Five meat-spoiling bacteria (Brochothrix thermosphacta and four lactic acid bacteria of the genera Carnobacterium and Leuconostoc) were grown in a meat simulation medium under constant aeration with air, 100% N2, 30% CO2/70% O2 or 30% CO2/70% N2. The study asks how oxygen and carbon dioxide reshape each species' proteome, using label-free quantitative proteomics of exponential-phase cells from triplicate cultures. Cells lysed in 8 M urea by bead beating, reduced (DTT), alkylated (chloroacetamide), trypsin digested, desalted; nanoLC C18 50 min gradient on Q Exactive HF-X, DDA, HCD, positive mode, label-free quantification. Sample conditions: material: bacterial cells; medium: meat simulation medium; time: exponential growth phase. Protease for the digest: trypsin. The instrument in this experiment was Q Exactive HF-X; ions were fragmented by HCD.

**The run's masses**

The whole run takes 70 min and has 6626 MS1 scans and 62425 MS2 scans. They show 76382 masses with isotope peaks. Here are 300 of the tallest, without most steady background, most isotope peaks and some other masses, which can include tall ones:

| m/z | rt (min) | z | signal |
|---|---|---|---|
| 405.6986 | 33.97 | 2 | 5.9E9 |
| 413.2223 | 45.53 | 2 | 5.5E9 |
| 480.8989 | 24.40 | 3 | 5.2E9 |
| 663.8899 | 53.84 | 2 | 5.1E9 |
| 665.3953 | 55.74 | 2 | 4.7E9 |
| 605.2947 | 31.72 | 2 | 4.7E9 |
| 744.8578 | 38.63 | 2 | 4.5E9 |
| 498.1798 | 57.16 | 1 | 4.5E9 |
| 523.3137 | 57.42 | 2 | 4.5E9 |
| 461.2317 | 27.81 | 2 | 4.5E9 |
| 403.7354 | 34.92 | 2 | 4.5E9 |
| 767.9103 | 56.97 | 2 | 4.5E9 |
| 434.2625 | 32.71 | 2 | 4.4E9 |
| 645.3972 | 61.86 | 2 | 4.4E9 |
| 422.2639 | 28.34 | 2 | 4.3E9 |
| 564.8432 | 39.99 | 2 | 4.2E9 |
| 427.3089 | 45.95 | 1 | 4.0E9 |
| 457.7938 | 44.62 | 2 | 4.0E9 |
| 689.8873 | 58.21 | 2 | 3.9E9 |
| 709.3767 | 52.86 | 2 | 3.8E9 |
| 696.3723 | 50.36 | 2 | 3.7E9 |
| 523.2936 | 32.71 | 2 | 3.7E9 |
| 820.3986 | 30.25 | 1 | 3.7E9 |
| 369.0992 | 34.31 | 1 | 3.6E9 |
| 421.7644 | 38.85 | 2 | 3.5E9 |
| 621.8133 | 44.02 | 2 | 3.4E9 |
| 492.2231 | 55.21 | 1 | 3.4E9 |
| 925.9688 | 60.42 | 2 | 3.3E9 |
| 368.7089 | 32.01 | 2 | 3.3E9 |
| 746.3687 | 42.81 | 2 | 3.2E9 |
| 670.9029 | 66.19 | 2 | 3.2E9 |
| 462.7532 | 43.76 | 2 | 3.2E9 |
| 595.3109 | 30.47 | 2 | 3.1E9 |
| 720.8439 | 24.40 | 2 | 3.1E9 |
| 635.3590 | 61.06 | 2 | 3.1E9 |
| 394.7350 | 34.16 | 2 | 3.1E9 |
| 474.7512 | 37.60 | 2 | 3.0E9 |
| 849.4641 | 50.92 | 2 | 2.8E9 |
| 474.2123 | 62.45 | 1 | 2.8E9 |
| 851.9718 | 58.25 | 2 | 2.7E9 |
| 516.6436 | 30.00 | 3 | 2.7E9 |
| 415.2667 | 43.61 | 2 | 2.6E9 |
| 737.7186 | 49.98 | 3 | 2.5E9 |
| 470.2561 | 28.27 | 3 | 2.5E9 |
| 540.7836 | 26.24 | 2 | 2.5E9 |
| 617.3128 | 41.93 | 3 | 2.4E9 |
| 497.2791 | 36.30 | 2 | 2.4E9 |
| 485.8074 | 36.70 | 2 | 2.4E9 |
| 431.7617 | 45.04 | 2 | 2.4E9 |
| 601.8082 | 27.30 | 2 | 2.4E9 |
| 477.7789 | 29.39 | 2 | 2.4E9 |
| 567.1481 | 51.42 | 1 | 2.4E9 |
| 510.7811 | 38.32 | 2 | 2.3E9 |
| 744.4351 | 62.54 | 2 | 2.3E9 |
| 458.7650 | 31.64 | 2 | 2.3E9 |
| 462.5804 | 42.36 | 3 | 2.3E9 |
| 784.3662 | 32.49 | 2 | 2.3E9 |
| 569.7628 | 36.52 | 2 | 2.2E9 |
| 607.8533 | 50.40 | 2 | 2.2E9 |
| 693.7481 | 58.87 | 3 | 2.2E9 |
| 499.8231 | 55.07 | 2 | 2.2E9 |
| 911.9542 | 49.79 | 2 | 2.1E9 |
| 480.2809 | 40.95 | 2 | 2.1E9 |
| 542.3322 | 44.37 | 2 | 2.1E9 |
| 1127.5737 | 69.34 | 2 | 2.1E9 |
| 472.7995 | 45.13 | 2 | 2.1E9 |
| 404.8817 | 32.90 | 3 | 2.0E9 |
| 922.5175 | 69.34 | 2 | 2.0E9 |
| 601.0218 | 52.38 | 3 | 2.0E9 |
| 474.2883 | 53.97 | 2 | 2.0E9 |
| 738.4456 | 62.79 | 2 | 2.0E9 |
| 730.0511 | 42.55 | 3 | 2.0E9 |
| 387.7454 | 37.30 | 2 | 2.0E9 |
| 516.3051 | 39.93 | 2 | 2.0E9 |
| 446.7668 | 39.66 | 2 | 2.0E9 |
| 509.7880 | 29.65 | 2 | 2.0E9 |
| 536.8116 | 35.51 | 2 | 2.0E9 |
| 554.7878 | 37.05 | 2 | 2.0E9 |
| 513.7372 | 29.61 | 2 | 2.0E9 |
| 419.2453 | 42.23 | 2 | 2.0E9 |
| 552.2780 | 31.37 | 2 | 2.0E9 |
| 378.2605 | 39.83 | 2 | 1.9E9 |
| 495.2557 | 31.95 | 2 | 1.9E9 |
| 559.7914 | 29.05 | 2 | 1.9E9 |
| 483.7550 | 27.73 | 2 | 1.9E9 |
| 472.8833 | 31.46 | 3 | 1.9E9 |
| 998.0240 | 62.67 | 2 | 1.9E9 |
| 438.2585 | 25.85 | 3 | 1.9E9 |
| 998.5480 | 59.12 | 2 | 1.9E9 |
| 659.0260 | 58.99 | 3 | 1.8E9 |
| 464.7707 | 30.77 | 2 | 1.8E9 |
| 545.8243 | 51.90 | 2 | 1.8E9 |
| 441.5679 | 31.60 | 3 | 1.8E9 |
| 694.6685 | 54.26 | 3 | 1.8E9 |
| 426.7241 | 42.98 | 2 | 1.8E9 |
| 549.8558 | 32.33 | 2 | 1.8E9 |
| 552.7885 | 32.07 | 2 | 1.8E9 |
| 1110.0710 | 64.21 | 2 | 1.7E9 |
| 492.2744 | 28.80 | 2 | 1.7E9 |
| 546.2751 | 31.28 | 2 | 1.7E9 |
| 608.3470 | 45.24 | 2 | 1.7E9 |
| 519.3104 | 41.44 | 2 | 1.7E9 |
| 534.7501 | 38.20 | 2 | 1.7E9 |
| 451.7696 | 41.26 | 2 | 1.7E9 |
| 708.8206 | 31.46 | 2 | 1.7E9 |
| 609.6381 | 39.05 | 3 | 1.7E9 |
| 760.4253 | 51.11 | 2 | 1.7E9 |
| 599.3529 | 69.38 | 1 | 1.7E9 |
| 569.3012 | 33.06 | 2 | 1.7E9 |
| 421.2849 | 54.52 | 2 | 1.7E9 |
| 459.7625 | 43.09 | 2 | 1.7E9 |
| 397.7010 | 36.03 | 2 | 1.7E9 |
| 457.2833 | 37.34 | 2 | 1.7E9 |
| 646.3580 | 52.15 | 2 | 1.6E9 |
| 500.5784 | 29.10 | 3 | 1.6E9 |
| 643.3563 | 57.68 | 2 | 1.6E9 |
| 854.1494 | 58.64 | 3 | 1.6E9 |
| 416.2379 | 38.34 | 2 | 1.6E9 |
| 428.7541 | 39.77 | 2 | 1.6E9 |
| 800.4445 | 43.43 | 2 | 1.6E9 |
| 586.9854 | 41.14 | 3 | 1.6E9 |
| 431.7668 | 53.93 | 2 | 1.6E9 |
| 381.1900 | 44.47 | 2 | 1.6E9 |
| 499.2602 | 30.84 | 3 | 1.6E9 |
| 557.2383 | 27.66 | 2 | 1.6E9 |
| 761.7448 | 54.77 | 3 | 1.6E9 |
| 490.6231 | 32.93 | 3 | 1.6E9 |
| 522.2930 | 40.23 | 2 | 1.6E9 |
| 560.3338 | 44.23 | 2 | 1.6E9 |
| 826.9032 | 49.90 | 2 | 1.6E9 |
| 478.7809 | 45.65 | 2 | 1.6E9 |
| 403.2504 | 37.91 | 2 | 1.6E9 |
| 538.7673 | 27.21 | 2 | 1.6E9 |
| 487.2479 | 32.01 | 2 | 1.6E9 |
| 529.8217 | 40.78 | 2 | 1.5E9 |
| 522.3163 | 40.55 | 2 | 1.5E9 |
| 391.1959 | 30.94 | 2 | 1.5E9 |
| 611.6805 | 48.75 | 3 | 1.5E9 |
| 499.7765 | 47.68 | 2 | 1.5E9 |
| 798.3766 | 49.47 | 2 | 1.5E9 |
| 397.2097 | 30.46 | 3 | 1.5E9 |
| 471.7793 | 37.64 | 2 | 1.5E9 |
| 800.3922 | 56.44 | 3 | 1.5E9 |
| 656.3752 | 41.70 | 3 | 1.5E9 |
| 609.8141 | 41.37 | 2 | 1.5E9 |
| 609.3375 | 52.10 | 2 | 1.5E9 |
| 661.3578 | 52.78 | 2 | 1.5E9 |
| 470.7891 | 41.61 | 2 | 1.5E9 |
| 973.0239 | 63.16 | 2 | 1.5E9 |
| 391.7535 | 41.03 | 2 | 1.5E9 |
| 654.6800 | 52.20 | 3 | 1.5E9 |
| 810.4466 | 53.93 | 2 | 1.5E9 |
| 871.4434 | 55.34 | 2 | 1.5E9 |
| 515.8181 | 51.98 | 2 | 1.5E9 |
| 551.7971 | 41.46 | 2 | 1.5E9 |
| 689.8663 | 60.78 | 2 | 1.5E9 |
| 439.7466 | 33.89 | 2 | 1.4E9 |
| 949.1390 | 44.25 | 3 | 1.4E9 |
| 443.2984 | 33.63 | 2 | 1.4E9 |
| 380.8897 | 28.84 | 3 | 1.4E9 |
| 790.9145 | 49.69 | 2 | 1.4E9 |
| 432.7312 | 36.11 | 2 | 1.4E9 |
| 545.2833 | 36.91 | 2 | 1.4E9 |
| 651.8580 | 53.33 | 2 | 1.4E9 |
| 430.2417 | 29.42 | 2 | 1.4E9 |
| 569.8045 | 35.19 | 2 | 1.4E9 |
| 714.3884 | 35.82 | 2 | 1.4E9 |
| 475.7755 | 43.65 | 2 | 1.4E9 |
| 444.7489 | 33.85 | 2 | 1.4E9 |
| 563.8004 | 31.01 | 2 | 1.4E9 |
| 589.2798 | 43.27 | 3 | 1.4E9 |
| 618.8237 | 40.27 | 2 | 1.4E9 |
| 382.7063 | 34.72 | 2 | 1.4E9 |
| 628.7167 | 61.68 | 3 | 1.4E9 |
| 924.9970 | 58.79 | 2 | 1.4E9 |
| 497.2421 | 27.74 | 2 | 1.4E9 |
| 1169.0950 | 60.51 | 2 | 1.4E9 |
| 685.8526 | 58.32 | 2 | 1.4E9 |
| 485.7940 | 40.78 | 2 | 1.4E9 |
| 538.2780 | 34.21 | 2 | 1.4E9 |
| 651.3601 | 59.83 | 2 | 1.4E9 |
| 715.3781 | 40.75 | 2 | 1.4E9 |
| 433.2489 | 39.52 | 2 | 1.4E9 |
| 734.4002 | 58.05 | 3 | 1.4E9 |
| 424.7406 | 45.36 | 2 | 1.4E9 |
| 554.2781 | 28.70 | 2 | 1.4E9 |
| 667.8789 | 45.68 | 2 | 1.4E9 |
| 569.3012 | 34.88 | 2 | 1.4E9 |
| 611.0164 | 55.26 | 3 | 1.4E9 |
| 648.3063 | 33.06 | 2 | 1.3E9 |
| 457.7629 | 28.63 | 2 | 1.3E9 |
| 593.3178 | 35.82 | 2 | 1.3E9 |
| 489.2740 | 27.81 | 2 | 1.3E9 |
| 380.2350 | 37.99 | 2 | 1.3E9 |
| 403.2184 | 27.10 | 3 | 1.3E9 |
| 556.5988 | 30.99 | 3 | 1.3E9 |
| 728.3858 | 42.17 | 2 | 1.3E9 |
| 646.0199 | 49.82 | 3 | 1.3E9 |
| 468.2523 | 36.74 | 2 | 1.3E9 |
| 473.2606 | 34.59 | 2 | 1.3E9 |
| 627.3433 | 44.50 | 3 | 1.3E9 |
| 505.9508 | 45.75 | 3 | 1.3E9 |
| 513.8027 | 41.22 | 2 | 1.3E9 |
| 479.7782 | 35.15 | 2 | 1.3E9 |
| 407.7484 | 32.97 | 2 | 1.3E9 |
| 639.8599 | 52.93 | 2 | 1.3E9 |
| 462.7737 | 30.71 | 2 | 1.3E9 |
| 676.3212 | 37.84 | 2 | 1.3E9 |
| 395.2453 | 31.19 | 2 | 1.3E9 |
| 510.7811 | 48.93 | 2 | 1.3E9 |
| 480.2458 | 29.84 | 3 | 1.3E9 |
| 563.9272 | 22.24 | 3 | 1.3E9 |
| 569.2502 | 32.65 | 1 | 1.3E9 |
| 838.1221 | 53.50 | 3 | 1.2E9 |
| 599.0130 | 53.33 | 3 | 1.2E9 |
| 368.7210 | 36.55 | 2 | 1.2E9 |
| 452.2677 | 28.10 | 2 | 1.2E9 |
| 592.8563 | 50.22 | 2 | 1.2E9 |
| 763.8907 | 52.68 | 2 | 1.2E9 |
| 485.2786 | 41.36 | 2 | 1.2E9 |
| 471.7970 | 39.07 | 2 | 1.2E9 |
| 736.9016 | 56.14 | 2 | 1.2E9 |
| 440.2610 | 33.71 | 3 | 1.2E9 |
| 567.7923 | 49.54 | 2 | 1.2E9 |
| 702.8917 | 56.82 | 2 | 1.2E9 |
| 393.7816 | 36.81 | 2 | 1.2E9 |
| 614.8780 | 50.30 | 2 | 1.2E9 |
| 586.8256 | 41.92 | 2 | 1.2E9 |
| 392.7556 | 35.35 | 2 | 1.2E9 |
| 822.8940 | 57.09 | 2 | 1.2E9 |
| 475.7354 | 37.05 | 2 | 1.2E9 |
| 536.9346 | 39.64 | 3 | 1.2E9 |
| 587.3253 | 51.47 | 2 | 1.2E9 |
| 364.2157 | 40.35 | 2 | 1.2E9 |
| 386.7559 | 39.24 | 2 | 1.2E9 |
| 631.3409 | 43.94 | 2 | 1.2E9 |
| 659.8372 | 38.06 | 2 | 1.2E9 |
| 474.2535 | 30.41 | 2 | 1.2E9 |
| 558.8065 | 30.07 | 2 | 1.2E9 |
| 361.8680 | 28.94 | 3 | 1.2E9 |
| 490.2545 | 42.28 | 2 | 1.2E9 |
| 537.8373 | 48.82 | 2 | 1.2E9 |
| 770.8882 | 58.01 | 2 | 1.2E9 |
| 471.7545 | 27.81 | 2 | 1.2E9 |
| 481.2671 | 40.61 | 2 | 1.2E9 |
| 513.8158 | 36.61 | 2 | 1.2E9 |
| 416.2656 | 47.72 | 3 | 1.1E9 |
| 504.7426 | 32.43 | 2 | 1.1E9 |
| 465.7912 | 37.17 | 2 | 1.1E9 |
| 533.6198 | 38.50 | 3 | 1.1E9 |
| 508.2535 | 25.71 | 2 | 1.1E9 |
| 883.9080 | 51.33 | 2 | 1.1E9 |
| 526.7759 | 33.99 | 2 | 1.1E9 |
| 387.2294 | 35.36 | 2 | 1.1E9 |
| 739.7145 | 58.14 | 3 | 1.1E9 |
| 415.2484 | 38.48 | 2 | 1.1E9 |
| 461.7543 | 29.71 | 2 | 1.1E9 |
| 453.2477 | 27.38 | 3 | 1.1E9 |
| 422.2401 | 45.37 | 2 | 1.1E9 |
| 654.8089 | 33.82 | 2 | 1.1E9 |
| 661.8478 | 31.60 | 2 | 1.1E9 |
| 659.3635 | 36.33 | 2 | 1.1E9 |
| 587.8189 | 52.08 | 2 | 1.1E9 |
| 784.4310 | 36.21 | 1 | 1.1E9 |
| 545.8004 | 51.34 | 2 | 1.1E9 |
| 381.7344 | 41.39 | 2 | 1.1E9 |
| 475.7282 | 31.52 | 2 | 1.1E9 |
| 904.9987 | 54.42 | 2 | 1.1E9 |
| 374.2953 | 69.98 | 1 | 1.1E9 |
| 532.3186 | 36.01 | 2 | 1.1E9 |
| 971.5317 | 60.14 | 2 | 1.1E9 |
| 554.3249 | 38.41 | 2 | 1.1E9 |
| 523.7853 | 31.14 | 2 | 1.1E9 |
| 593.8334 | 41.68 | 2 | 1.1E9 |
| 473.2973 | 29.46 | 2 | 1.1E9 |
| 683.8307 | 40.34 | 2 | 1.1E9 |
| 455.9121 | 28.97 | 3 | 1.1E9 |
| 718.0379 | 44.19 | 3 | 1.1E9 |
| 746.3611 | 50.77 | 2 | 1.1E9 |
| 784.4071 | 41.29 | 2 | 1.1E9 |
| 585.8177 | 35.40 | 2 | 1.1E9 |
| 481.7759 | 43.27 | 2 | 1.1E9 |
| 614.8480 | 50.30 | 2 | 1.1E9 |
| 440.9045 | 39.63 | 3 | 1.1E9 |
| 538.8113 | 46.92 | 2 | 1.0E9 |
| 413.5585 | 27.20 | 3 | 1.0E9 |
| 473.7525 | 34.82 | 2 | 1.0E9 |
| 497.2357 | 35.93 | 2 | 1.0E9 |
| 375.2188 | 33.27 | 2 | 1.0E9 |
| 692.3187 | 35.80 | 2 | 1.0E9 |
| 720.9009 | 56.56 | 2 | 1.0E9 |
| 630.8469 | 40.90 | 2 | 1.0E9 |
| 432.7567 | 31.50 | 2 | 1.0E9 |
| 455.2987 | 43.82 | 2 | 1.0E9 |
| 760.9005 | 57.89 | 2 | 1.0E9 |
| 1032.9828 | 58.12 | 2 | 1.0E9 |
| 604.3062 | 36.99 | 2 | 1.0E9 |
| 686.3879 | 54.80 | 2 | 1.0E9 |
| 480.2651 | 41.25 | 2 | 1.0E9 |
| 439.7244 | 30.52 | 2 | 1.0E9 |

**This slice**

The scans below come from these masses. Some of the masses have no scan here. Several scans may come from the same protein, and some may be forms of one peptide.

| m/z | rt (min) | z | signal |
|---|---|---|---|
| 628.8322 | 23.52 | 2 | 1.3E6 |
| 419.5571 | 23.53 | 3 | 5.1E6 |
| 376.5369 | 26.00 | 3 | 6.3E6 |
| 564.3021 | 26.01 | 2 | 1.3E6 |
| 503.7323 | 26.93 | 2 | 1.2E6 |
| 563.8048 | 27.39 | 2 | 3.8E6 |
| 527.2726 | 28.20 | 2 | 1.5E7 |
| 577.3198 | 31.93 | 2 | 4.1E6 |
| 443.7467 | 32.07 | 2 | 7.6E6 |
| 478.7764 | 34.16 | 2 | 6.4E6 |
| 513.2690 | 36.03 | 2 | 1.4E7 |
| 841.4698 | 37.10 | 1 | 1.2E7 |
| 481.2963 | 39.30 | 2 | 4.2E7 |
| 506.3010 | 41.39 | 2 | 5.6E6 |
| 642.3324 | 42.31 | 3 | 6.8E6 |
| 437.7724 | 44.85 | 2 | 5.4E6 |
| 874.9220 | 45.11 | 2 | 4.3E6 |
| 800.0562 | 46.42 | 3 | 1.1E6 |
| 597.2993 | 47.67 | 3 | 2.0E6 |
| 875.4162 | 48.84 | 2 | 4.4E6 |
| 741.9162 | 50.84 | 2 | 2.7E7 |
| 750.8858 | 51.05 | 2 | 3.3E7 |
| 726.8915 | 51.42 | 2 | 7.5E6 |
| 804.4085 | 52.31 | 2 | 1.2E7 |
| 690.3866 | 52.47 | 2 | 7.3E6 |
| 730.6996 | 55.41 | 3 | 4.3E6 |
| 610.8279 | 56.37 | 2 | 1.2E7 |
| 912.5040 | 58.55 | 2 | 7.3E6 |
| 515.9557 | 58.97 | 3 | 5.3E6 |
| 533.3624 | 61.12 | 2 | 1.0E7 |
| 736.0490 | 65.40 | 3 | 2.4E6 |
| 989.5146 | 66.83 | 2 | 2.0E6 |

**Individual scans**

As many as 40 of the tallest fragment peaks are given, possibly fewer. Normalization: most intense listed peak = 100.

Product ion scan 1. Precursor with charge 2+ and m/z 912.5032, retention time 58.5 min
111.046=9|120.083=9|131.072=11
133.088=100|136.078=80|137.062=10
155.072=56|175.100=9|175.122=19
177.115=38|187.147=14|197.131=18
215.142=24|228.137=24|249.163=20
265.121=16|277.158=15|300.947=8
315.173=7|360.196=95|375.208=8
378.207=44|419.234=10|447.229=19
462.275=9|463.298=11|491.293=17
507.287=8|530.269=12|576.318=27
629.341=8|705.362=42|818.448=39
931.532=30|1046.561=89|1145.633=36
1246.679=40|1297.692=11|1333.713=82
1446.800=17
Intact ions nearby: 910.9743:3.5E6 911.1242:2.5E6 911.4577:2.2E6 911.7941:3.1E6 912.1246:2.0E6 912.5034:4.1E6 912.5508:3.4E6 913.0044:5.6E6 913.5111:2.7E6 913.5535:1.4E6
Fragment matches:
175.122: y1 +R
462.275: y4 +TSV
576.318: y5 +N
705.362: y6 +E
818.448: y7 +L
931.532: y8 +L
1046.561: y9 +D
1145.633: y10 +V
1246.679: y11 +T
1333.713: y12 +S
1446.800: y13 +L
215.142: b2 +IT
378.207: b3 +Y
491.293: b4 +L
197.131: b2-H2O
360.196: b3-H2O
187.147: a2
463.298: a4
249.163: int(YL-CO)
265.121: int(TY)
277.158: int(YL)
136.078: imm Y
Leading candidate: ITYLSTVDLLENTSVR (confident)

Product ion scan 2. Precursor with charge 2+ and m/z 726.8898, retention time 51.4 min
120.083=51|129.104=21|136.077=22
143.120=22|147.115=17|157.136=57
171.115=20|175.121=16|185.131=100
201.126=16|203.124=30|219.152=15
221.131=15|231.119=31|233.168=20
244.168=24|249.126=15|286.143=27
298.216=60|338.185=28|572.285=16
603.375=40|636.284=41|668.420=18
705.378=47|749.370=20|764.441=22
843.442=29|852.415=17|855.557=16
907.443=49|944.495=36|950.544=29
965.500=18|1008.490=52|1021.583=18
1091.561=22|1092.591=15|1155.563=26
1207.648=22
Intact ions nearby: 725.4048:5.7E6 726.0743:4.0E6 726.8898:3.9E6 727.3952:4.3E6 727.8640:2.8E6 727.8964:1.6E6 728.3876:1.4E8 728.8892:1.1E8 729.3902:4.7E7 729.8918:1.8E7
Fragment matches:
175.121: y1 +R
636.284: y5
749.370: y6 +I
907.443: y8 +GT
1008.490: y9 +T
1155.563: y10 +F
185.131: b2 +AL
298.216: b3 +L
572.285: y5-CH4SO
843.442: y8-CH4SO
944.495: y9-CH4SO
1091.561: y10-CH4SO
157.136: a2
221.131: int(FT-CO)
249.126: int(FT)
120.083: imm F
Leading candidate: ALLFTGTIAENM(ox)R (confident)

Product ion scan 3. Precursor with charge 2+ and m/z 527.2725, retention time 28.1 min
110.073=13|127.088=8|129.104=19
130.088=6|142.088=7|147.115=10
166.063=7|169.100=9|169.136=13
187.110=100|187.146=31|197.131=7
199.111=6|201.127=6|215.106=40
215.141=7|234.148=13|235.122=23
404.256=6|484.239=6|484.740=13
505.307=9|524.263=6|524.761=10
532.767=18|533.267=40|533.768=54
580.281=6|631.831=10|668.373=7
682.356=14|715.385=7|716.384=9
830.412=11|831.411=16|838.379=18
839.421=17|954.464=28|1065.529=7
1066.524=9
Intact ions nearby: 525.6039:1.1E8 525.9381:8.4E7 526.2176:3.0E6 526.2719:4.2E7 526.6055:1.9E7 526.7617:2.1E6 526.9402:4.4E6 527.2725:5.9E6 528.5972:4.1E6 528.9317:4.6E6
Fragment matches:
147.115: y1 +K
234.148: y2 +S
404.256: y4 +AV
505.307: y5 +T
668.373: y6 +Y
954.464: y9 +N(deam)GN
215.106: b2 +VN(deam)
129.104: y1-H2O
130.088: y1-NH3
187.110: a2
Leading candidate: VN(deam)GNYTAVSK (confident)

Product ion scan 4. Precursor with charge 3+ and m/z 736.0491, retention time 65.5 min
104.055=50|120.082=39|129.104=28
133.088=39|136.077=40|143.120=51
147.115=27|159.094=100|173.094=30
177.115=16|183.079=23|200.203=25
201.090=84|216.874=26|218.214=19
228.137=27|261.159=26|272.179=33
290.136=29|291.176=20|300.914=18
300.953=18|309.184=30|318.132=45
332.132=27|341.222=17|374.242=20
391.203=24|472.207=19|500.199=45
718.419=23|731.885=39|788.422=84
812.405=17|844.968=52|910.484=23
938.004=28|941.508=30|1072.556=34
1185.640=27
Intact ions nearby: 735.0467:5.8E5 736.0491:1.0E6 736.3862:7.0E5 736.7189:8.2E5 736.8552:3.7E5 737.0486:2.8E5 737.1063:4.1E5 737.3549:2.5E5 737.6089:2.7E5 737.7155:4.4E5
Fragment matches:
147.115: y1 +K
261.159: y2 +N
374.242: y3 +L
941.508: y8
1072.556: y9 +M
1185.640: y10 +L
731.885: y12²⁺ +NY
788.422: y13²⁺ +L
844.968: y14²⁺ +I
938.004: y15²⁺ +W
201.090: b2 +EA
332.132: b3 +M
129.104: y1-H2O
183.079: b2-H2O
500.199: b4-H2O
173.094: a2
228.137: int(LN)
290.136: int(MW-CO)
318.132: int(MW)
341.222: int(ILN)
391.203: int(LNY)
104.055: imm M
136.077: imm Y
159.094: imm W
Leading candidate: EAMWILNYLMTHETVLNK (confident)

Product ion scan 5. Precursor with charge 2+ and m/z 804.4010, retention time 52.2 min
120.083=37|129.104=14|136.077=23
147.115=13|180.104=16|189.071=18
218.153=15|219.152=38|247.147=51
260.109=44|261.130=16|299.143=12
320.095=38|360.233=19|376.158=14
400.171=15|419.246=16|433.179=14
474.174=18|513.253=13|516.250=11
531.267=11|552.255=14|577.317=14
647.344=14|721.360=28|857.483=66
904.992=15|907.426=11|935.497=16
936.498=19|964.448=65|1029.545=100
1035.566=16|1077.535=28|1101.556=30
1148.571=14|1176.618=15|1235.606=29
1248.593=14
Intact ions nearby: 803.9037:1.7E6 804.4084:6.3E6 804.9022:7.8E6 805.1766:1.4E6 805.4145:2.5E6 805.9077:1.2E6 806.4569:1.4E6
Fragment matches:
419.246: y3 +PFR
907.426: y7
964.448: y8 +G
1077.535: y9 +I
1148.571: y10 +A
1235.606: y11 +S
189.071: b2 +GM
260.109: b3 +A
531.267: b6 +LSA
513.253: b6-H2O
120.083: imm F
Leading candidate: GMALSAIGTEEEPFR (confident)
Further peaks fit a co-eluting peptide: GDM(ox)LFPIDQVASSGR, charge 2, m/z 804.90; its peaks: b3 320.095, b4 433.179, y10 1029.545, y11 1176.618

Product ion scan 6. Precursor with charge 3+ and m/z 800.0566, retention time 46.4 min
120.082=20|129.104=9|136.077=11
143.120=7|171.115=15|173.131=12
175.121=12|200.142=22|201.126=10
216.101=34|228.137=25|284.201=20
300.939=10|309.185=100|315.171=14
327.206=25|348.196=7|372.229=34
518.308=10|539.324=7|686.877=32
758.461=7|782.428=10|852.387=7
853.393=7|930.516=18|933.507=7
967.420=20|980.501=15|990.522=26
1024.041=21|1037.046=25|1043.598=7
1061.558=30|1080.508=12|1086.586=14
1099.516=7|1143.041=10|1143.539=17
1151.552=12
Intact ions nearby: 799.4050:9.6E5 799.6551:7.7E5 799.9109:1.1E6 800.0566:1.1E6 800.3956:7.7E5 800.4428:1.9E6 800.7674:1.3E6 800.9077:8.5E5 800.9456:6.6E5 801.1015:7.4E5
Fragment matches:
372.229: y4
1099.516: y20²⁺
1143.041: y21²⁺ +S
201.126: b2 +IS
173.131: a2
136.077: imm Y
1143.539: y21²⁺+i
Leading candidate: ISDGENEYIHTDGGYVYLPAGK (possible)

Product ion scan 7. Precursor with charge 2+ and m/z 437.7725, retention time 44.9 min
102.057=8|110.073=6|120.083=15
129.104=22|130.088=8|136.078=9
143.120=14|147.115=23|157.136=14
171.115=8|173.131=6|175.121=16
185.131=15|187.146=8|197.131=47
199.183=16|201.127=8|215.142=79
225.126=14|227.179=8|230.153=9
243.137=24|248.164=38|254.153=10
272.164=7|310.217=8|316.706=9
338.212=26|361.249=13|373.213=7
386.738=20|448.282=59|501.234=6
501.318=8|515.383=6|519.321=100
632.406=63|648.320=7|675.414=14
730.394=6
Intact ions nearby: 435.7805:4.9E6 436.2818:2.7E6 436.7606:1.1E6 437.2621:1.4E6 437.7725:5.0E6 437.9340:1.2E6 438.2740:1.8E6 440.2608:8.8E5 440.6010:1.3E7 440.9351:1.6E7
Fragment matches:
147.115: y1 +K
248.164: y2 +T
361.249: y3 +L
448.282: y4 +S
519.321: y5 +A
632.406: y6 +L
316.706: y6²⁺
243.137: b2 +EL
129.104: y1-H2O
130.088: y1-NH3
230.153: y2-H2O
225.126: b2-H2O
338.212: b3-H2O
102.057: a1
215.142: a2
157.136: int(LA-CO)
173.131: int(SL-CO)
185.131: int(LA)
199.183: int(LL-CO)
201.127: int(SL)
227.179: int(LL)
254.153: int(LAS-H2O)
272.164: int(LAS)
373.213: int(ASLT)
Leading candidate: ELLASLTK (confident)

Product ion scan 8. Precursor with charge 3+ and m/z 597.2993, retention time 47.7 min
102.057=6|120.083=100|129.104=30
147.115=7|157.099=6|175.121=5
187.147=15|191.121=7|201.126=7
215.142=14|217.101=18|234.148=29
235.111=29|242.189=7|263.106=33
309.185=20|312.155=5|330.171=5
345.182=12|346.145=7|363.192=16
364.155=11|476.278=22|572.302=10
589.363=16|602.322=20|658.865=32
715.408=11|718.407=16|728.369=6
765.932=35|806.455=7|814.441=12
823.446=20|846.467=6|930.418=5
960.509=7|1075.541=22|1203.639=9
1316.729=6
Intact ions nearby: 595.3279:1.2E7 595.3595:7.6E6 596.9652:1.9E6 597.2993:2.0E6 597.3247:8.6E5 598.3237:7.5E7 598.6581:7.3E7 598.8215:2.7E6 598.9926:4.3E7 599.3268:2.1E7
Fragment matches:
175.121: y1 +R
572.302: y4 +PYH
930.418: y7 +EDN
728.369: b7-H2O
157.099: a2
Leading candidate: SPEYVAVLEDNPYHR selected as M+1 (possible)

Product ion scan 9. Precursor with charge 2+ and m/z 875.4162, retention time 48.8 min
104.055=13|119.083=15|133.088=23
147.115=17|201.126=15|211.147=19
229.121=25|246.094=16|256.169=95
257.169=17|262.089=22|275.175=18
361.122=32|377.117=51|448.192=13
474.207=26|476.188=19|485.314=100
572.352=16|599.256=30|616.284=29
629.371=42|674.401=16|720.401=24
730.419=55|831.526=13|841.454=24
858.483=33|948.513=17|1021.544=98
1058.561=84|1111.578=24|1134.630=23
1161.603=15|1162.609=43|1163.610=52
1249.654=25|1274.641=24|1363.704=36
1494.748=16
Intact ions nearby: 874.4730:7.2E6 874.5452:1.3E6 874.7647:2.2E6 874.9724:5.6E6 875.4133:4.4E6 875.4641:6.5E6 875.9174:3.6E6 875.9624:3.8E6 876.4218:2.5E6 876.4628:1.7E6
Fragment matches:
147.115: y1 +K
720.401: y7
948.513: y9 +DI
1111.578: y10 +Y
1274.641: y11 +Y
262.089: b2 +TC(cam)
377.117: b3 +D
476.188: b4 +V
448.192: a4
Leading candidate: TC(cam)DVYYDIASSQLSK (confident)
Further peaks fit a co-eluting peptide: AAIMNDIYQTGSPLQK, charge 2, m/z 875.46; its peaks: b3 256.169, y2 275.175, y4 485.314, y5 572.352, b6 616.284, y6 629.371, y7 730.419, y8 858.483, y9 1021.544, y10 1134.630, y11 1249.654, y12 1363.704, y13 1494.748

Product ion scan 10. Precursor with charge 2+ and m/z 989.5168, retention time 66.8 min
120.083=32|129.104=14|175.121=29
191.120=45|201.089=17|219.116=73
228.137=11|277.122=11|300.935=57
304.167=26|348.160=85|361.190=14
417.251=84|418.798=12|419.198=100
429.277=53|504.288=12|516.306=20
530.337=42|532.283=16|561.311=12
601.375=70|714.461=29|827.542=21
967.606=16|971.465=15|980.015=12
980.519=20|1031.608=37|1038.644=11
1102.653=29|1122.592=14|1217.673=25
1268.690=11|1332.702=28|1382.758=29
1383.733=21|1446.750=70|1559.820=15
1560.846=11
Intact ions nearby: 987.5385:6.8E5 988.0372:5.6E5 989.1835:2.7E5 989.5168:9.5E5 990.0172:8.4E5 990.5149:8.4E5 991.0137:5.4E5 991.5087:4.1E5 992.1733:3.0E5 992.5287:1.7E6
Fragment matches: no assignments
Leading candidate: none found

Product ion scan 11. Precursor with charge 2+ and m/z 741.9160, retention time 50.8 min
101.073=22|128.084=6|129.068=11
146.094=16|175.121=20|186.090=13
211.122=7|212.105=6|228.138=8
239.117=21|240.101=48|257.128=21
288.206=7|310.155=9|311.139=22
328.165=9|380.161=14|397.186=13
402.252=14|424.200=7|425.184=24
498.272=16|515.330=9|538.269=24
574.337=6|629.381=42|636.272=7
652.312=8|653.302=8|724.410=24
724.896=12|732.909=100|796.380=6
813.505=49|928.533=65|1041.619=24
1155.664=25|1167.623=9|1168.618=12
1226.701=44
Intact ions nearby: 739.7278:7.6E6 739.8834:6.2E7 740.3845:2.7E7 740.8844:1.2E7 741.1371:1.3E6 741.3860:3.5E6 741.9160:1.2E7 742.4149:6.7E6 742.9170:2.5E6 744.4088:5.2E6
Fragment matches:
175.121: y1 +R
288.206: y2 +L
402.252: y3 +N
629.381: y5 +NL
813.505: y7 +AI
928.533: y8 +D
1041.619: y9 +L
1155.664: y10 +N
1226.701: y11 +A
257.128: b2 +QQ
328.165: b3 +A
239.117: b2-H2O
240.101: b2-NH3
310.155: b3-H2O
311.139: b3-NH3
424.200: b4-H2O
425.184: b4-NH3
538.269: b5-NH3
652.312: b6-H2O
653.302: b6-NH3
101.073: a1
732.909: prec-H2O²⁺
186.090: int(AN)
228.138: int(NL)
Leading candidate: QQANLDAINLNLR (confident)

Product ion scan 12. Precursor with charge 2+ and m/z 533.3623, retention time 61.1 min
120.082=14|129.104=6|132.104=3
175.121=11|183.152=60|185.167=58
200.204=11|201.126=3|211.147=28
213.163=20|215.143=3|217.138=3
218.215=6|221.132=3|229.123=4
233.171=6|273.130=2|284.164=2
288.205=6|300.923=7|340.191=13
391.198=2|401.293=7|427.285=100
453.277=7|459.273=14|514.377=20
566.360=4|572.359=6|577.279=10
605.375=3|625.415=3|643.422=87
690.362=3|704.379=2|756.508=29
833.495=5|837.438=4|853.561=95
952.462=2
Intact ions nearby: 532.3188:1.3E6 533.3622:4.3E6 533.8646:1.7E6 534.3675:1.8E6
Fragment matches:
175.121: y1 +R
288.205: y2 +I
401.293: y3 +I
514.377: y4 +L
643.422: y5 +E
756.508: y6 +I
853.561: y7 +P
427.285: y7²⁺
213.163: b2 +IV
625.415: y5-H2O
185.167: a2
183.152: int(PI-CO)
211.147: int(PI)
340.191: int(PIE)
453.277: int(PIEL)
566.360: int(PIELI)
Leading candidate: IVPIELIIR (confident)

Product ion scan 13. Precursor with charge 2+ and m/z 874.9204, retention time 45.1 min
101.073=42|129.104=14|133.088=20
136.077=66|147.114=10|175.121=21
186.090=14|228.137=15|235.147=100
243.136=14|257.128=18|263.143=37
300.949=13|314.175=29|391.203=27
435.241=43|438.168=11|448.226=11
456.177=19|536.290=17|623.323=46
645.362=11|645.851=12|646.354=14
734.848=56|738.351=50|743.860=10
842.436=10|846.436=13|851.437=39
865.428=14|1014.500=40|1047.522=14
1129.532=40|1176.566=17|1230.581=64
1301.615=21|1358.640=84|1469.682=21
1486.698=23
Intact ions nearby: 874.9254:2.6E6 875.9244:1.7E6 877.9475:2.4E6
Fragment matches:
175.121: y1 +R
435.241: y3 +PY
536.290: y4 +T
623.323: y5 +S
738.351: y6 +D
851.437: y7 +L
1014.500: y8 +Y
1129.532: y9 +D
1230.581: y10 +T
1301.615: y11 +A
1358.640: y12 +G
1486.698: y13 +Q
743.860: y13²⁺
263.143: b2 +YV
391.203: b3 +Q
448.226: b4 +G
1469.682: y13-NH3
734.848: y13-H2O²⁺
235.147: a2
186.090: int(QG)
228.137: int(VQ)
257.128: int(QGA)
101.073: imm Q
136.077: imm Y
Leading candidate: YVQGATDYLDSTPYR (confident)

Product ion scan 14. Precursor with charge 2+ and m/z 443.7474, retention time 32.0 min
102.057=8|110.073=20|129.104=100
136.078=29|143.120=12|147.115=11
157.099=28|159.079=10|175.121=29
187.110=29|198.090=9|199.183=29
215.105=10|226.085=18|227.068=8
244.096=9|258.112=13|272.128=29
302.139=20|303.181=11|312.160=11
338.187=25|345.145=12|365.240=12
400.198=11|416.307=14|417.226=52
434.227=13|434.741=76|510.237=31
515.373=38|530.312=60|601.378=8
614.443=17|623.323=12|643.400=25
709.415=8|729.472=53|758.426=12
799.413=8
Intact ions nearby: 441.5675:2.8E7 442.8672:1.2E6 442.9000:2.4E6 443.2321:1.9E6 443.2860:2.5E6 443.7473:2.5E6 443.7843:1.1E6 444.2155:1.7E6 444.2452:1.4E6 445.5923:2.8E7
Fragment matches:
175.121: y1 +R
303.181: y2 +Q
417.226: y3 +N
530.312: y4 +L
643.400: y5 +I
758.426: y6 +D
244.096: b2 +QD
400.198: y3-NH3
226.085: b2-H2O
227.068: b2-NH3
434.741: prec-H2O²⁺
Leading candidate: QDILNQR (confident)
Further peaks fit a co-eluting peptide: GVDVVIRK, charge 2, m/z 443.29; its peaks: y1 147.115, b2 157.099, b3 272.128, y3 416.307, y4 515.373, y5 614.443, y6 729.472

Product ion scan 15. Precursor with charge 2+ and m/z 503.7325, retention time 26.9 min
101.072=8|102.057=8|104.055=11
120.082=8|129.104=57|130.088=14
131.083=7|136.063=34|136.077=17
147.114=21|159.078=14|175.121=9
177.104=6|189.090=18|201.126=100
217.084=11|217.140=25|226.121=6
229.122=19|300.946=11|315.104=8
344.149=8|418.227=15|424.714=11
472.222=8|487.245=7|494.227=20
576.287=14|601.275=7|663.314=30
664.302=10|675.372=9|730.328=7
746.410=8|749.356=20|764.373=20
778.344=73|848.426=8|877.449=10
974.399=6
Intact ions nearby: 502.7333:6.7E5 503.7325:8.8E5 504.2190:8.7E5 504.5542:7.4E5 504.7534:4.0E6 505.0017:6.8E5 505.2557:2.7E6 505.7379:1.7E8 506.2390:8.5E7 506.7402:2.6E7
Fragment matches: no assignments
Leading candidate: unidentified

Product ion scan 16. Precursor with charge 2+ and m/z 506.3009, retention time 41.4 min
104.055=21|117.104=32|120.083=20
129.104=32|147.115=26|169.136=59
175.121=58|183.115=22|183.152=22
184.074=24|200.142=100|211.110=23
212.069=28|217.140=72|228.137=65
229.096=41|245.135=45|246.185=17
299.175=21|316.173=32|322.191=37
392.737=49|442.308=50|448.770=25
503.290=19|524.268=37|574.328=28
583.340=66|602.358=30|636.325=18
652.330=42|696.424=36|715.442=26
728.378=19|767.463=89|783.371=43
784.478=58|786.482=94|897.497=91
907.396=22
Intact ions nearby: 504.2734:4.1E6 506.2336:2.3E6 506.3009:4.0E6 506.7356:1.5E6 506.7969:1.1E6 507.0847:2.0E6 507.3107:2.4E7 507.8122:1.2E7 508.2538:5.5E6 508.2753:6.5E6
Fragment matches:
175.121: y1 +R
583.340: y5
696.424: y6 +L
767.463: y7 +A
245.135: b2 +LM
316.173: b3 +A
217.140: a2
104.055: imm M
Leading candidate: LMALGLTHR (probable)

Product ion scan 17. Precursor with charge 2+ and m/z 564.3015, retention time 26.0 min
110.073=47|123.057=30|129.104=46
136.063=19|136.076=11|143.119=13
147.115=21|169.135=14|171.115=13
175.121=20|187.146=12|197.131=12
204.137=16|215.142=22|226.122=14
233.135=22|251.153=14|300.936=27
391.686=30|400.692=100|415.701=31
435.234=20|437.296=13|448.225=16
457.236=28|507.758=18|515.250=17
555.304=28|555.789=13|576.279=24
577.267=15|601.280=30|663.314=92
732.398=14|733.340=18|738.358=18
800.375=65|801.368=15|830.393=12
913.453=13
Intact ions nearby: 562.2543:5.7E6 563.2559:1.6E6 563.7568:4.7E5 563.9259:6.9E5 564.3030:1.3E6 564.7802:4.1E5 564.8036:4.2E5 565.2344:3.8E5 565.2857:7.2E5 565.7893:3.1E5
Fragment matches:
175.121: y1 +R
576.279: y5
663.314: y6 +S
800.375: y7 +H
400.692: y7²⁺
913.453: y8 +I
457.236: y8²⁺
507.758: y9²⁺ +T
215.142: b2 +LT
391.686: y7-H2O²⁺
448.225: y8-H2O²⁺
197.131: b2-H2O
187.146: a2
555.789: prec-NH3²⁺
251.153: int(IH)
110.073: imm H
Leading candidate: LTIHSTEGNR (confident)

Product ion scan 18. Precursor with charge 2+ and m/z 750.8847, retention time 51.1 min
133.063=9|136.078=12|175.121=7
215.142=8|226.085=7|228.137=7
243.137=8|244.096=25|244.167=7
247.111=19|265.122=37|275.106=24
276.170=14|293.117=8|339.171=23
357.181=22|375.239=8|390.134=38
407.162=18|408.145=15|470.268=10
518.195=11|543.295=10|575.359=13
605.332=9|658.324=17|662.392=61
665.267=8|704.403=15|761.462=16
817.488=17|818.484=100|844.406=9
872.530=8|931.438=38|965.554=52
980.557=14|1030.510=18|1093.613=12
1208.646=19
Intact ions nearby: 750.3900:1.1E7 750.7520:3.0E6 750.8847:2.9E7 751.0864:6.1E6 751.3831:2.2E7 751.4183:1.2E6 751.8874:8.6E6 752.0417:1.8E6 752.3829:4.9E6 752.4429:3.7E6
Fragment matches:
175.121: y1 +R
276.170: y2 +T
375.239: y3 +V
575.359: y5 +SL
662.392: y6 +S
761.462: y7 +V
818.484: y8 +G
965.554: y9 +F
1093.613: y10 +Q
1208.646: y11 +D
293.117: b2 +EY
408.145: b3 +D
275.106: b2-H2O
390.134: b3-H2O
518.195: b4-H2O
665.267: b5-H2O
265.122: a2
244.096: int(DQ)
407.162: int(YDQ)
136.078: imm Y
Leading candidate: EYDQFGVSSLVTR (probable)

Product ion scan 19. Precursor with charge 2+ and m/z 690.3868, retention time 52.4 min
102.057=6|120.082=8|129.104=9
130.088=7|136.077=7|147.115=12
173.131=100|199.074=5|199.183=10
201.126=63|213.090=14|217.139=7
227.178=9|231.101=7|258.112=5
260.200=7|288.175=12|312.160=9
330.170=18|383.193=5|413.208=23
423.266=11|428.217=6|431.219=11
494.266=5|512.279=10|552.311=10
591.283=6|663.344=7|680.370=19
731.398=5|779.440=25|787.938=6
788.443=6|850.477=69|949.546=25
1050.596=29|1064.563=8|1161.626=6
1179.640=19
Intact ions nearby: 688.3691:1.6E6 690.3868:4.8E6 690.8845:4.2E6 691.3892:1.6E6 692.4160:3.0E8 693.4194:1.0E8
Fragment matches:
147.115: y1 +K
260.200: y2 +L
423.266: y3 +Y
552.311: y4 +E
680.370: y5 +Q
779.440: y6 +V
850.477: y7 +A
949.546: y8 +V
1050.596: y9 +T
1179.640: y10 +E
201.126: b2 +SL
330.170: b3 +E
431.219: b4 +T
129.104: y1-H2O
130.088: y1-NH3
663.344: y5-NH3
1161.626: y10-H2O
312.160: b3-H2O
413.208: b4-H2O
512.279: b5-H2O
173.131: a2
213.090: int(ET-H2O)
231.101: int(ET)
258.112: int(QE)
428.217: int(AVQE)
102.057: imm E
136.077: imm Y
Leading candidate: SLETVAVQEYLK (confident)

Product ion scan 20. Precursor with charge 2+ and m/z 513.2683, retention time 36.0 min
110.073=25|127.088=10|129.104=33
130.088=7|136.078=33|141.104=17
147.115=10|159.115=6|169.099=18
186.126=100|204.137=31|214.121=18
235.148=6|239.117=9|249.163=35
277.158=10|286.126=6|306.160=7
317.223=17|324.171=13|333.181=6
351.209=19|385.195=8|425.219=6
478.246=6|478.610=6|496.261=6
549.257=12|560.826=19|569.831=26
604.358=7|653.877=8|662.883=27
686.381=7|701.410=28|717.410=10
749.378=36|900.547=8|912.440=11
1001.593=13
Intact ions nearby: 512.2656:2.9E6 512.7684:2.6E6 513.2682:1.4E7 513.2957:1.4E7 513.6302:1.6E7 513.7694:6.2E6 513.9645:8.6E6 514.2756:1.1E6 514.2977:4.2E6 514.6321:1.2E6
Fragment matches:
147.115: y1 +K
204.137: y2 +G
333.181: y3 +E
549.257: y5 +TD
749.378: y7 +SI
912.440: y8 +Y
277.158: b2 +IY
129.104: y1-H2O
130.088: y1-NH3
186.126: y2-H2O
249.163: a2
136.078: imm Y
Leading candidate: IYSITDEGK (confident)

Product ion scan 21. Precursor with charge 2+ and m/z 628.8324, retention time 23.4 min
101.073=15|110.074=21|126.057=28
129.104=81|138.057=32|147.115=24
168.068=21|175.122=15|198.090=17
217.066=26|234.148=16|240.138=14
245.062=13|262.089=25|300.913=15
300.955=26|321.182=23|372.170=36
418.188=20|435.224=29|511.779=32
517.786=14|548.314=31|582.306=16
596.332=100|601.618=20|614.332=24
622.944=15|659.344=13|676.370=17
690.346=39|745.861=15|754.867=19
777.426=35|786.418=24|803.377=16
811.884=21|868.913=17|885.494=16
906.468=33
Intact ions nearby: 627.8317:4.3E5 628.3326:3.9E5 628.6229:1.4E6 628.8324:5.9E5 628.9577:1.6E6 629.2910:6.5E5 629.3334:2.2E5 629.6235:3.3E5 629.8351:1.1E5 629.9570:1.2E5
Fragment matches:
147.115: y1 +K
614.332: y5
786.418: y7 +AT
885.494: y8 +V
511.779: y9²⁺ +H
372.170: b3 +YAH
129.104: y1-H2O
101.073: imm Q
110.074: imm H
Leading candidate: YAHVATPQQNK (confident)

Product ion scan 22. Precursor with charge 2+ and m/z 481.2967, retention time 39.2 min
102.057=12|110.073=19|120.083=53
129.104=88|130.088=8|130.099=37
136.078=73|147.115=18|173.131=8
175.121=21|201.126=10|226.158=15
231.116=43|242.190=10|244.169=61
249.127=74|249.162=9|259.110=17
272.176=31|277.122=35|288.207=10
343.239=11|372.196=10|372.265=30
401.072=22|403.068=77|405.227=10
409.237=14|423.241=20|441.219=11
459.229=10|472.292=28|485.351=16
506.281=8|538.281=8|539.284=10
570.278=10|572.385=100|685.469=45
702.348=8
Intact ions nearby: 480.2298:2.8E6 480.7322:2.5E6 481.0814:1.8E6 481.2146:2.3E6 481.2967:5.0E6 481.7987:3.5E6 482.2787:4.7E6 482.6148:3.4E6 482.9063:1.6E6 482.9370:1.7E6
Fragment matches:
147.115: y1 +K
244.169: y2 +P
372.265: y3 +K
485.351: y4 +L
572.385: y5 +S
685.469: y6 +I
343.239: y6²⁺
277.122: b2 +EF
129.104: y1-H2O
130.088: y1-NH3
226.158: y2-H2O
259.110: b2-H2O
372.196: b3-H2O
459.229: b4-H2O
102.057: a1
249.127: a2
472.292: prec-H2O²⁺
173.131: int(IS-CO)
201.126: int(IS)
242.190: int(LK)
120.083: imm F
Leading candidate: EFISLKPK (confident)

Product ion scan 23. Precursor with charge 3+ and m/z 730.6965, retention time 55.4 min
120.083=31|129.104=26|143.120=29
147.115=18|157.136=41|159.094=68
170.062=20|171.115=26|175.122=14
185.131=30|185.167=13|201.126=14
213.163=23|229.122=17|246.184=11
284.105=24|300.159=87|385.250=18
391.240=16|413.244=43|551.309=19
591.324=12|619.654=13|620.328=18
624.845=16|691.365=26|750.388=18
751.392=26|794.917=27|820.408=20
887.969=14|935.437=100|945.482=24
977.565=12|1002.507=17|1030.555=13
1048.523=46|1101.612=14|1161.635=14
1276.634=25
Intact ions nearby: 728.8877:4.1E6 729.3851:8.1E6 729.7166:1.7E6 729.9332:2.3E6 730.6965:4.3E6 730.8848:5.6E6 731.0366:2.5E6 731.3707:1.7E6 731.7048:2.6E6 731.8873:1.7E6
Fragment matches:
147.115: y1 +K
246.184: y2 +V
1030.555: y9
794.917: y14²⁺
887.969: y16²⁺ +SV
945.482: y17²⁺ +D
1002.507: y18²⁺ +N
129.104: y1-H2O
284.105: b2-NH3
159.094: imm W
Leading candidate: WNDSVSDEVKQEVDEALVK (probable)
Further peaks fit a co-eluting peptide: AIDLIDEAC(cam)ATIR, charge 2, m/z 730.88; its peaks: y1 175.122, b2 185.131, b3 300.159, b4 413.244, y5 620.328, y6 691.365, y7 820.408, y8 935.437, y9 1048.523, y11 1276.634

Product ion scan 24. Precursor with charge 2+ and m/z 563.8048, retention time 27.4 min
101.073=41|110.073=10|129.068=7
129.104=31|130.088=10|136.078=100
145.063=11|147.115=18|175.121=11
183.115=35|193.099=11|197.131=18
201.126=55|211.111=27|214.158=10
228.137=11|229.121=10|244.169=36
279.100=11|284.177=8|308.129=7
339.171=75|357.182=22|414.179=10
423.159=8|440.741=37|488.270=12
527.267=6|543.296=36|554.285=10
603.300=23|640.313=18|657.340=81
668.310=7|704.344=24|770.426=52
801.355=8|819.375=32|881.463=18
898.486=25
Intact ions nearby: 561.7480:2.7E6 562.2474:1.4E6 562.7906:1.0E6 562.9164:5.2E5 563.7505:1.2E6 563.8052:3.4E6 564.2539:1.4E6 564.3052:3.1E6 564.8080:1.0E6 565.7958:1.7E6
Fragment matches:
147.115: y1 +K
244.169: y2 +P
543.296: y5 +GNQ
657.340: y6 +N
770.426: y7 +I
898.486: y8 +Q
229.121: b2 +EV
357.182: b3 +Q
129.104: y1-H2O
130.088: y1-NH3
640.313: y6-NH3
881.463: y8-NH3
211.111: b2-H2O
339.171: b3-H2O
201.126: a2
228.137: int(VQ)
414.179: int(NGNQ)
101.073: imm Q
Leading candidate: EVQINGNQPK (probable)

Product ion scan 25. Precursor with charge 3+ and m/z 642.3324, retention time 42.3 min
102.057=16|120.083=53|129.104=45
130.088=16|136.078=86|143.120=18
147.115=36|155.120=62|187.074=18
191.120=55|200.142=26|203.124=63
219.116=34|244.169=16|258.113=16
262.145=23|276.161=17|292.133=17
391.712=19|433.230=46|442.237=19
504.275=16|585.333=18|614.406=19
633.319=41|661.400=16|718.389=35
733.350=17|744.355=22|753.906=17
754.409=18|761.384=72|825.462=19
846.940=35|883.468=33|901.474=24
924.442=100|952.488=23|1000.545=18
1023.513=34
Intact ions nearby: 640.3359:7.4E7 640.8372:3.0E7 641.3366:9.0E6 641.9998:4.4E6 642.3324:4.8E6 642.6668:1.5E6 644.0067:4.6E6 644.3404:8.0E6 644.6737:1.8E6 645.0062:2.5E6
Fragment matches:
147.115: y1 +K
276.161: y2 +E
504.275: y4 +DI
633.319: y5 +E
761.384: y6 +Q
924.442: y7 +Y
1023.513: y8 +V
585.333: b5
901.474: b8 +NTT
1000.545: b9 +V
129.104: y1-H2O
130.088: y1-NH3
744.355: y6-NH3
391.712: b7-H2O²⁺
883.468: b8-H2O
442.237: b8-H2O²⁺
102.057: imm E
136.078: imm Y
Leading candidate: KVDLENTTVYQEDIEK selected as M+1 (probable)

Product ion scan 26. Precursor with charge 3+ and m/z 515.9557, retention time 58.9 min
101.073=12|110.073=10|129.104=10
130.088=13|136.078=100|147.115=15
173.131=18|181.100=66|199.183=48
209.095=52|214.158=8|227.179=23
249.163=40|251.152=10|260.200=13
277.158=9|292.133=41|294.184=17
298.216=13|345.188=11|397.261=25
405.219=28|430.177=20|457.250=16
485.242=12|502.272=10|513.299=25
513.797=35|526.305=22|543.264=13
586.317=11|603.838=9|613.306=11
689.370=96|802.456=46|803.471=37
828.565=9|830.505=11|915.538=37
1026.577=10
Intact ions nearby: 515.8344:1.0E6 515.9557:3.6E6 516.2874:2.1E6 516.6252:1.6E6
Fragment matches:
147.115: y1 +K
260.200: y2 +L
397.261: y3 +H
526.305: y4 +E
689.370: y5 +Y
345.188: y5²⁺
802.456: y6 +I
915.538: y7 +L
603.838: y9²⁺ +YQ
129.104: y1-H2O
130.088: y1-NH3
1026.577: y8-NH3
513.299: y8-H2O²⁺
513.797: y8-NH3²⁺
209.095: b2-H2O
485.242: b4-H2O
613.306: b5-H2O
199.183: int(LI-CO)
227.179: int(LI)
249.163: int(LY-CO)
251.152: int(HL)
277.158: int(LY)
292.133: int(YQ)
405.219: int(LYQ)
430.177: int(YEH)
502.272: int(PLYQ)
543.264: int(IYEH)
101.073: imm Q
110.073: imm H
136.078: imm Y
Leading candidate: EPLYQLIYEHLK (confident)

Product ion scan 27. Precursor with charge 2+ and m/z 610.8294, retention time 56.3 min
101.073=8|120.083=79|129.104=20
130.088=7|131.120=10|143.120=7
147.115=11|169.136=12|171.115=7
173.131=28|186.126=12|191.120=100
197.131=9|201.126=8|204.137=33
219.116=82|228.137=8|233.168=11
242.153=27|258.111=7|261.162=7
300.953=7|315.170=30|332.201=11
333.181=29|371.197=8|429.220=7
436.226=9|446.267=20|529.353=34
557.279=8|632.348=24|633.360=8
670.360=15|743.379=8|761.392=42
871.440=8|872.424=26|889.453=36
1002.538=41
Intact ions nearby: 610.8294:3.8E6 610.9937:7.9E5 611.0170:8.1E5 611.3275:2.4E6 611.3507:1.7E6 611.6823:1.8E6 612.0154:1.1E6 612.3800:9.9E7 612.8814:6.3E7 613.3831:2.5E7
Fragment matches:
147.115: y1 +K
204.137: y2 +G
333.181: y3 +E
446.267: y4 +I
632.348: y5 +W
761.392: y6 +E
889.453: y7 +Q
1002.538: y8 +L
219.116: b2 +AF
332.201: b3 +L
129.104: y1-H2O
130.088: y1-NH3
186.126: y2-H2O
315.170: y3-H2O
743.379: y6-H2O
872.424: y7-NH3
436.226: y7-H2O²⁺
871.440: b7-NH3
191.120: a2
233.168: int(FL-CO)
242.153: int(LQ)
258.111: int(QE)
261.162: int(FL)
371.197: int(LQE)
429.220: int(EWI)
557.279: int(LQEW)
101.073: imm Q
120.083: imm F
Leading candidate: AFLQEWIEGK (confident)

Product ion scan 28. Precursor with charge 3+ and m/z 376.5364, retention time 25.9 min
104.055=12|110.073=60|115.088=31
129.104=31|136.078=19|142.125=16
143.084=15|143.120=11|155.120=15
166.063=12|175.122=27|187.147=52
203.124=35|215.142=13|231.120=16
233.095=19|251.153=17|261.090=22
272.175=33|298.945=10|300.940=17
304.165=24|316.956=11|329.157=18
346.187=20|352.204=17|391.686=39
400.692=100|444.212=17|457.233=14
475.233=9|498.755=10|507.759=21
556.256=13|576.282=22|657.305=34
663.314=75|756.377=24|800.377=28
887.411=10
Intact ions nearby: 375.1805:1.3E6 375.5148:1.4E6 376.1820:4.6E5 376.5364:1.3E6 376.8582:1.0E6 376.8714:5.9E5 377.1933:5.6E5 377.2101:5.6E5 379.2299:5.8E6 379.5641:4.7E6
Same neutral mass as scan 17, at another charge and at about the same time. Shared peaks include scan 17's b2, y1, y5, y6, y7, y7²⁺, y8²⁺ and y9²⁺.
Fragment matches:
175.122: y1 +R
346.187: y3 +GN
475.233: y4 +E
576.282: y5 +T
663.314: y6 +S
800.377: y7 +H
400.692: y7²⁺
457.233: y8²⁺ +I
507.759: y9²⁺ +T
215.142: b2 +LT
391.686: y7-H2O²⁺
498.755: y9-H2O²⁺
187.147: a2
251.153: int(IH)
352.204: int(TIH)
110.073: imm H
Leading candidate: LTIHSTEGNR (confident)
Further peaks fit a co-eluting peptide: AAVMVTHDER, charge 3, m/z 376.86; its peaks: b2 143.084, y2 304.165, y4 556.256, y5 657.305, y6 756.377, y7 887.411

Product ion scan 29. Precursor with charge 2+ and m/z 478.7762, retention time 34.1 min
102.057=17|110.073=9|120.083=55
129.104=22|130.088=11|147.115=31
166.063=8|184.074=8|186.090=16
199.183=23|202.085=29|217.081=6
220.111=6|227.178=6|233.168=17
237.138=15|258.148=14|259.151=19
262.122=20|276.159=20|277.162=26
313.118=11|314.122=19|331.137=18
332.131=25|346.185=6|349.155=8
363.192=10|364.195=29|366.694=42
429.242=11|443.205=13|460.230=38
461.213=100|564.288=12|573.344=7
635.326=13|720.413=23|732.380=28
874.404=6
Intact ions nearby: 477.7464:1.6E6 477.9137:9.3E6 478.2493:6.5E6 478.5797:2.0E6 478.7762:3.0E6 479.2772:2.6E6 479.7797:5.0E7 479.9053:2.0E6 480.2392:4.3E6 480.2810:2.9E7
Fragment matches:
573.344: y5
720.413: y6 +F
429.242: y7²⁺ +H
237.138: b2 +VH
110.073: imm H
120.083: imm F
Leading candidate: VHFVEAVR (probable)

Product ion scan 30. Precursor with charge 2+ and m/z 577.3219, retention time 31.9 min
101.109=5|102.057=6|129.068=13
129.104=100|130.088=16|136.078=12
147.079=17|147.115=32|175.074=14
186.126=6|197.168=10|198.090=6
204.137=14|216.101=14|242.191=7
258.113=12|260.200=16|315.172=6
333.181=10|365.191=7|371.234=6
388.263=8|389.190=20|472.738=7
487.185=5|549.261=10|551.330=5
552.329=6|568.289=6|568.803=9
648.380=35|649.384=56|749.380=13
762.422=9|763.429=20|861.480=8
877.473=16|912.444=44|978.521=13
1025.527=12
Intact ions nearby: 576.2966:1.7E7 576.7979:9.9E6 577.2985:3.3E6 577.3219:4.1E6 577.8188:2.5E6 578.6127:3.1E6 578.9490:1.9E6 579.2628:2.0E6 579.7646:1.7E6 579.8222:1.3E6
Relative to scan 20, this peptide measures about 128.11 Da heavier. The peaks in common include that scan's y1, y2, y3, y5, y7 and y8.
Fragment matches:
147.115: y1 +K
204.137: y2 +G
333.181: y3 +E
549.261: y5 +TD
749.380: y7 +SI
912.444: y8 +Y
1025.527: y9 +I
242.191: b2 +KI
129.104: y1-H2O
130.088: y1-NH3
186.126: y2-H2O
315.172: y3-H2O
101.109: a1
568.803: prec-NH3²⁺
102.057: imm E
136.078: imm Y
Leading candidate: KIYSITDEGK (probable)
Further peaks fit a co-eluting peptide: SSTNNPYQIK, charge 2, m/z 576.30; its peaks: b2 175.074, y2 260.200, y3 388.263, y4 551.330, y5 648.380, y6 762.422

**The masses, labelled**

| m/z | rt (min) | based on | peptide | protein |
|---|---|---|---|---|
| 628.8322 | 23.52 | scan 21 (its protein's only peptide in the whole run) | YAHVATPQQNK | DUF4430 domain-containing protein (A0AAW9JZR9) (rests on one peptide) |
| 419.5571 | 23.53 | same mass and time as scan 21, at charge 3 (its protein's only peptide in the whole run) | YAHVATPQQNK | DUF4430 domain-containing protein (A0AAW9JZR9) (rests on one peptide) |
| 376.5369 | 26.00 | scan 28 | LTIHSTEGNR | GntR family transcriptional regulator (A0AAW9JUV6) |
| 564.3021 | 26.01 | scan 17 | LTIHSTEGNR | GntR family transcriptional regulator (A0AAW9JUV6) |
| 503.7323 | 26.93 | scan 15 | not assigned | - |
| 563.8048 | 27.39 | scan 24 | EVQINGNQPK | Sensor histidine kinase (A0AAW9JXE7) |
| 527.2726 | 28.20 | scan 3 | VN(deam)GNYTAVSK | ABC transporter ATP-binding protein (A0AAW9K7V0) |
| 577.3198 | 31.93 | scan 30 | KIYSITDEGK | PadR family transcriptional regulator (A0AAW9JYK1) |
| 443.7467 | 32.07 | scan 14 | QDILNQR | GntR family transcriptional regulator (A0AAW9JUV6) |
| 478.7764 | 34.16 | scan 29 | VHFVEAVR | UPF0302 protein RAK27_17530 (A0AAW9JUD8) |
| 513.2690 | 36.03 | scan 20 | IYSITDEGK | PadR family transcriptional regulator (A0AAW9JYK1) |
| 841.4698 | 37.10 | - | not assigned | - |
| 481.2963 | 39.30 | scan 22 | EFISLKPK | ABC transporter ATP-binding protein (A0AAW9K7V0) |
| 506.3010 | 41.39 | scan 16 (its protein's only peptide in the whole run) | LMALGLTHR | MraY family glycosyltransferase (A0AAW9JTB8) (rests on one peptide) |
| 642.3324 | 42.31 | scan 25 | KVDLENTTVYQEDIEK selected as M+1 | Sensor histidine kinase (A0AAW9JXE7) |
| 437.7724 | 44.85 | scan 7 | ELLASLTK | GntR family transcriptional regulator (A0AAW9JUV6) |
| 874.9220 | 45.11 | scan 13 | YVQGATDYLDSTPYR | GntR family transcriptional regulator (A0AAW9JUV6) |
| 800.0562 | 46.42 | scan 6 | ISDGENEYIHTDGGYVYLPAGK (uncertain) | allE, if the peptide is right |
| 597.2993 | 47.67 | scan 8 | SPEYVAVLEDNPYHR selected as M+1 (uncertain) | UPF0302 protein RAK27_17530 (A0AAW9JUD8), if the peptide is right |
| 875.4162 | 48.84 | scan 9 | TC(cam)DVYYDIASSQLSK | ABC transporter ATP-binding protein (A0AAW9K7V0) |
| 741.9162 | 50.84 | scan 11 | QQANLDAINLNLR | ABC transporter ATP-binding protein (A0AAW9K7V0) |
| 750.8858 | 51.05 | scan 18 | EYDQFGVSSLVTR | ABC transporter ATP-binding protein (A0AAW9K7V0) |
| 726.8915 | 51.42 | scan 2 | ALLFTGTIAENM(ox)R | ABC transporter ATP-binding protein (A0AAW9K7V0) |
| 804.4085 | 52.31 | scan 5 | GMALSAIGTEEEPFR | UPF0302 protein RAK27_17530 (A0AAW9JUD8) |
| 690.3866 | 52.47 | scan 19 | SLETVAVQEYLK | GntR family transcriptional regulator (A0AAW9JUV6) |
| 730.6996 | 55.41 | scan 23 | WNDSVSDEVKQEVDEALVK | UPF0302 protein RAK27_17530 (A0AAW9JUD8) |
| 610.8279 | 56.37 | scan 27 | AFLQEWIEGK | PadR family transcriptional regulator (A0AAW9JYK1) |
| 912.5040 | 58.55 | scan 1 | ITYLSTVDLLENTSVR | GntR family transcriptional regulator (A0AAW9JUV6) |
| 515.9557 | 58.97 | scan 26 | EPLYQLIYEHLK | GntR family transcriptional regulator (A0AAW9JUV6) |
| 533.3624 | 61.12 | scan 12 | IVPIELIIR | GntR family transcriptional regulator (A0AAW9JUV6) |
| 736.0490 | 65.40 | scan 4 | EAMWILNYLMTHETVLNK | UPF0302 protein RAK27_17530 (A0AAW9JUD8) |
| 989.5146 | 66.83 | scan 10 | not assigned | - |

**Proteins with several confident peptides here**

- Scans 1, 7, 12, 13, 14, 17, 19, 26 and 28: 8 peptides of GntR family transcriptional regulator (RAK27_10330, A0AAW9JUV6). These scans cover residues 4-22, 97-121, 126-133, 201-216, 246-257 and 346-354 of its 361 residues.
- Scans 2, 3, 9, 11, 18 and 22: 6 peptides of ABC transporter ATP-binding protein (RAK27_16595, A0AAW9K7V0). These scans cover residues 103-115, 184-196, 221-230, 417-429, 451-458 and 558-572 of its 576 residues.
- Scans 4, 5, 23 and 29: 4 peptides of UPF0302 protein RAK27_17530 (RAK27_17530, A0AAW9JUD8). These scans cover residues 27-52, 57-71 and 124-142 of its 185 residues. Scan 8 may belong here too.
- Scans 20, 27 and 30: 3 peptides of PadR family transcriptional regulator (RAK27_01880, A0AAW9JYK1). These scans cover residues 62-81 of its 180 residues.
- Scans 24 and 25: 2 peptides of Sensor histidine kinase (RAK27_16565, A0AAW9JXE7). These scans cover residues 102-117 and 132-141 of its 358 residues.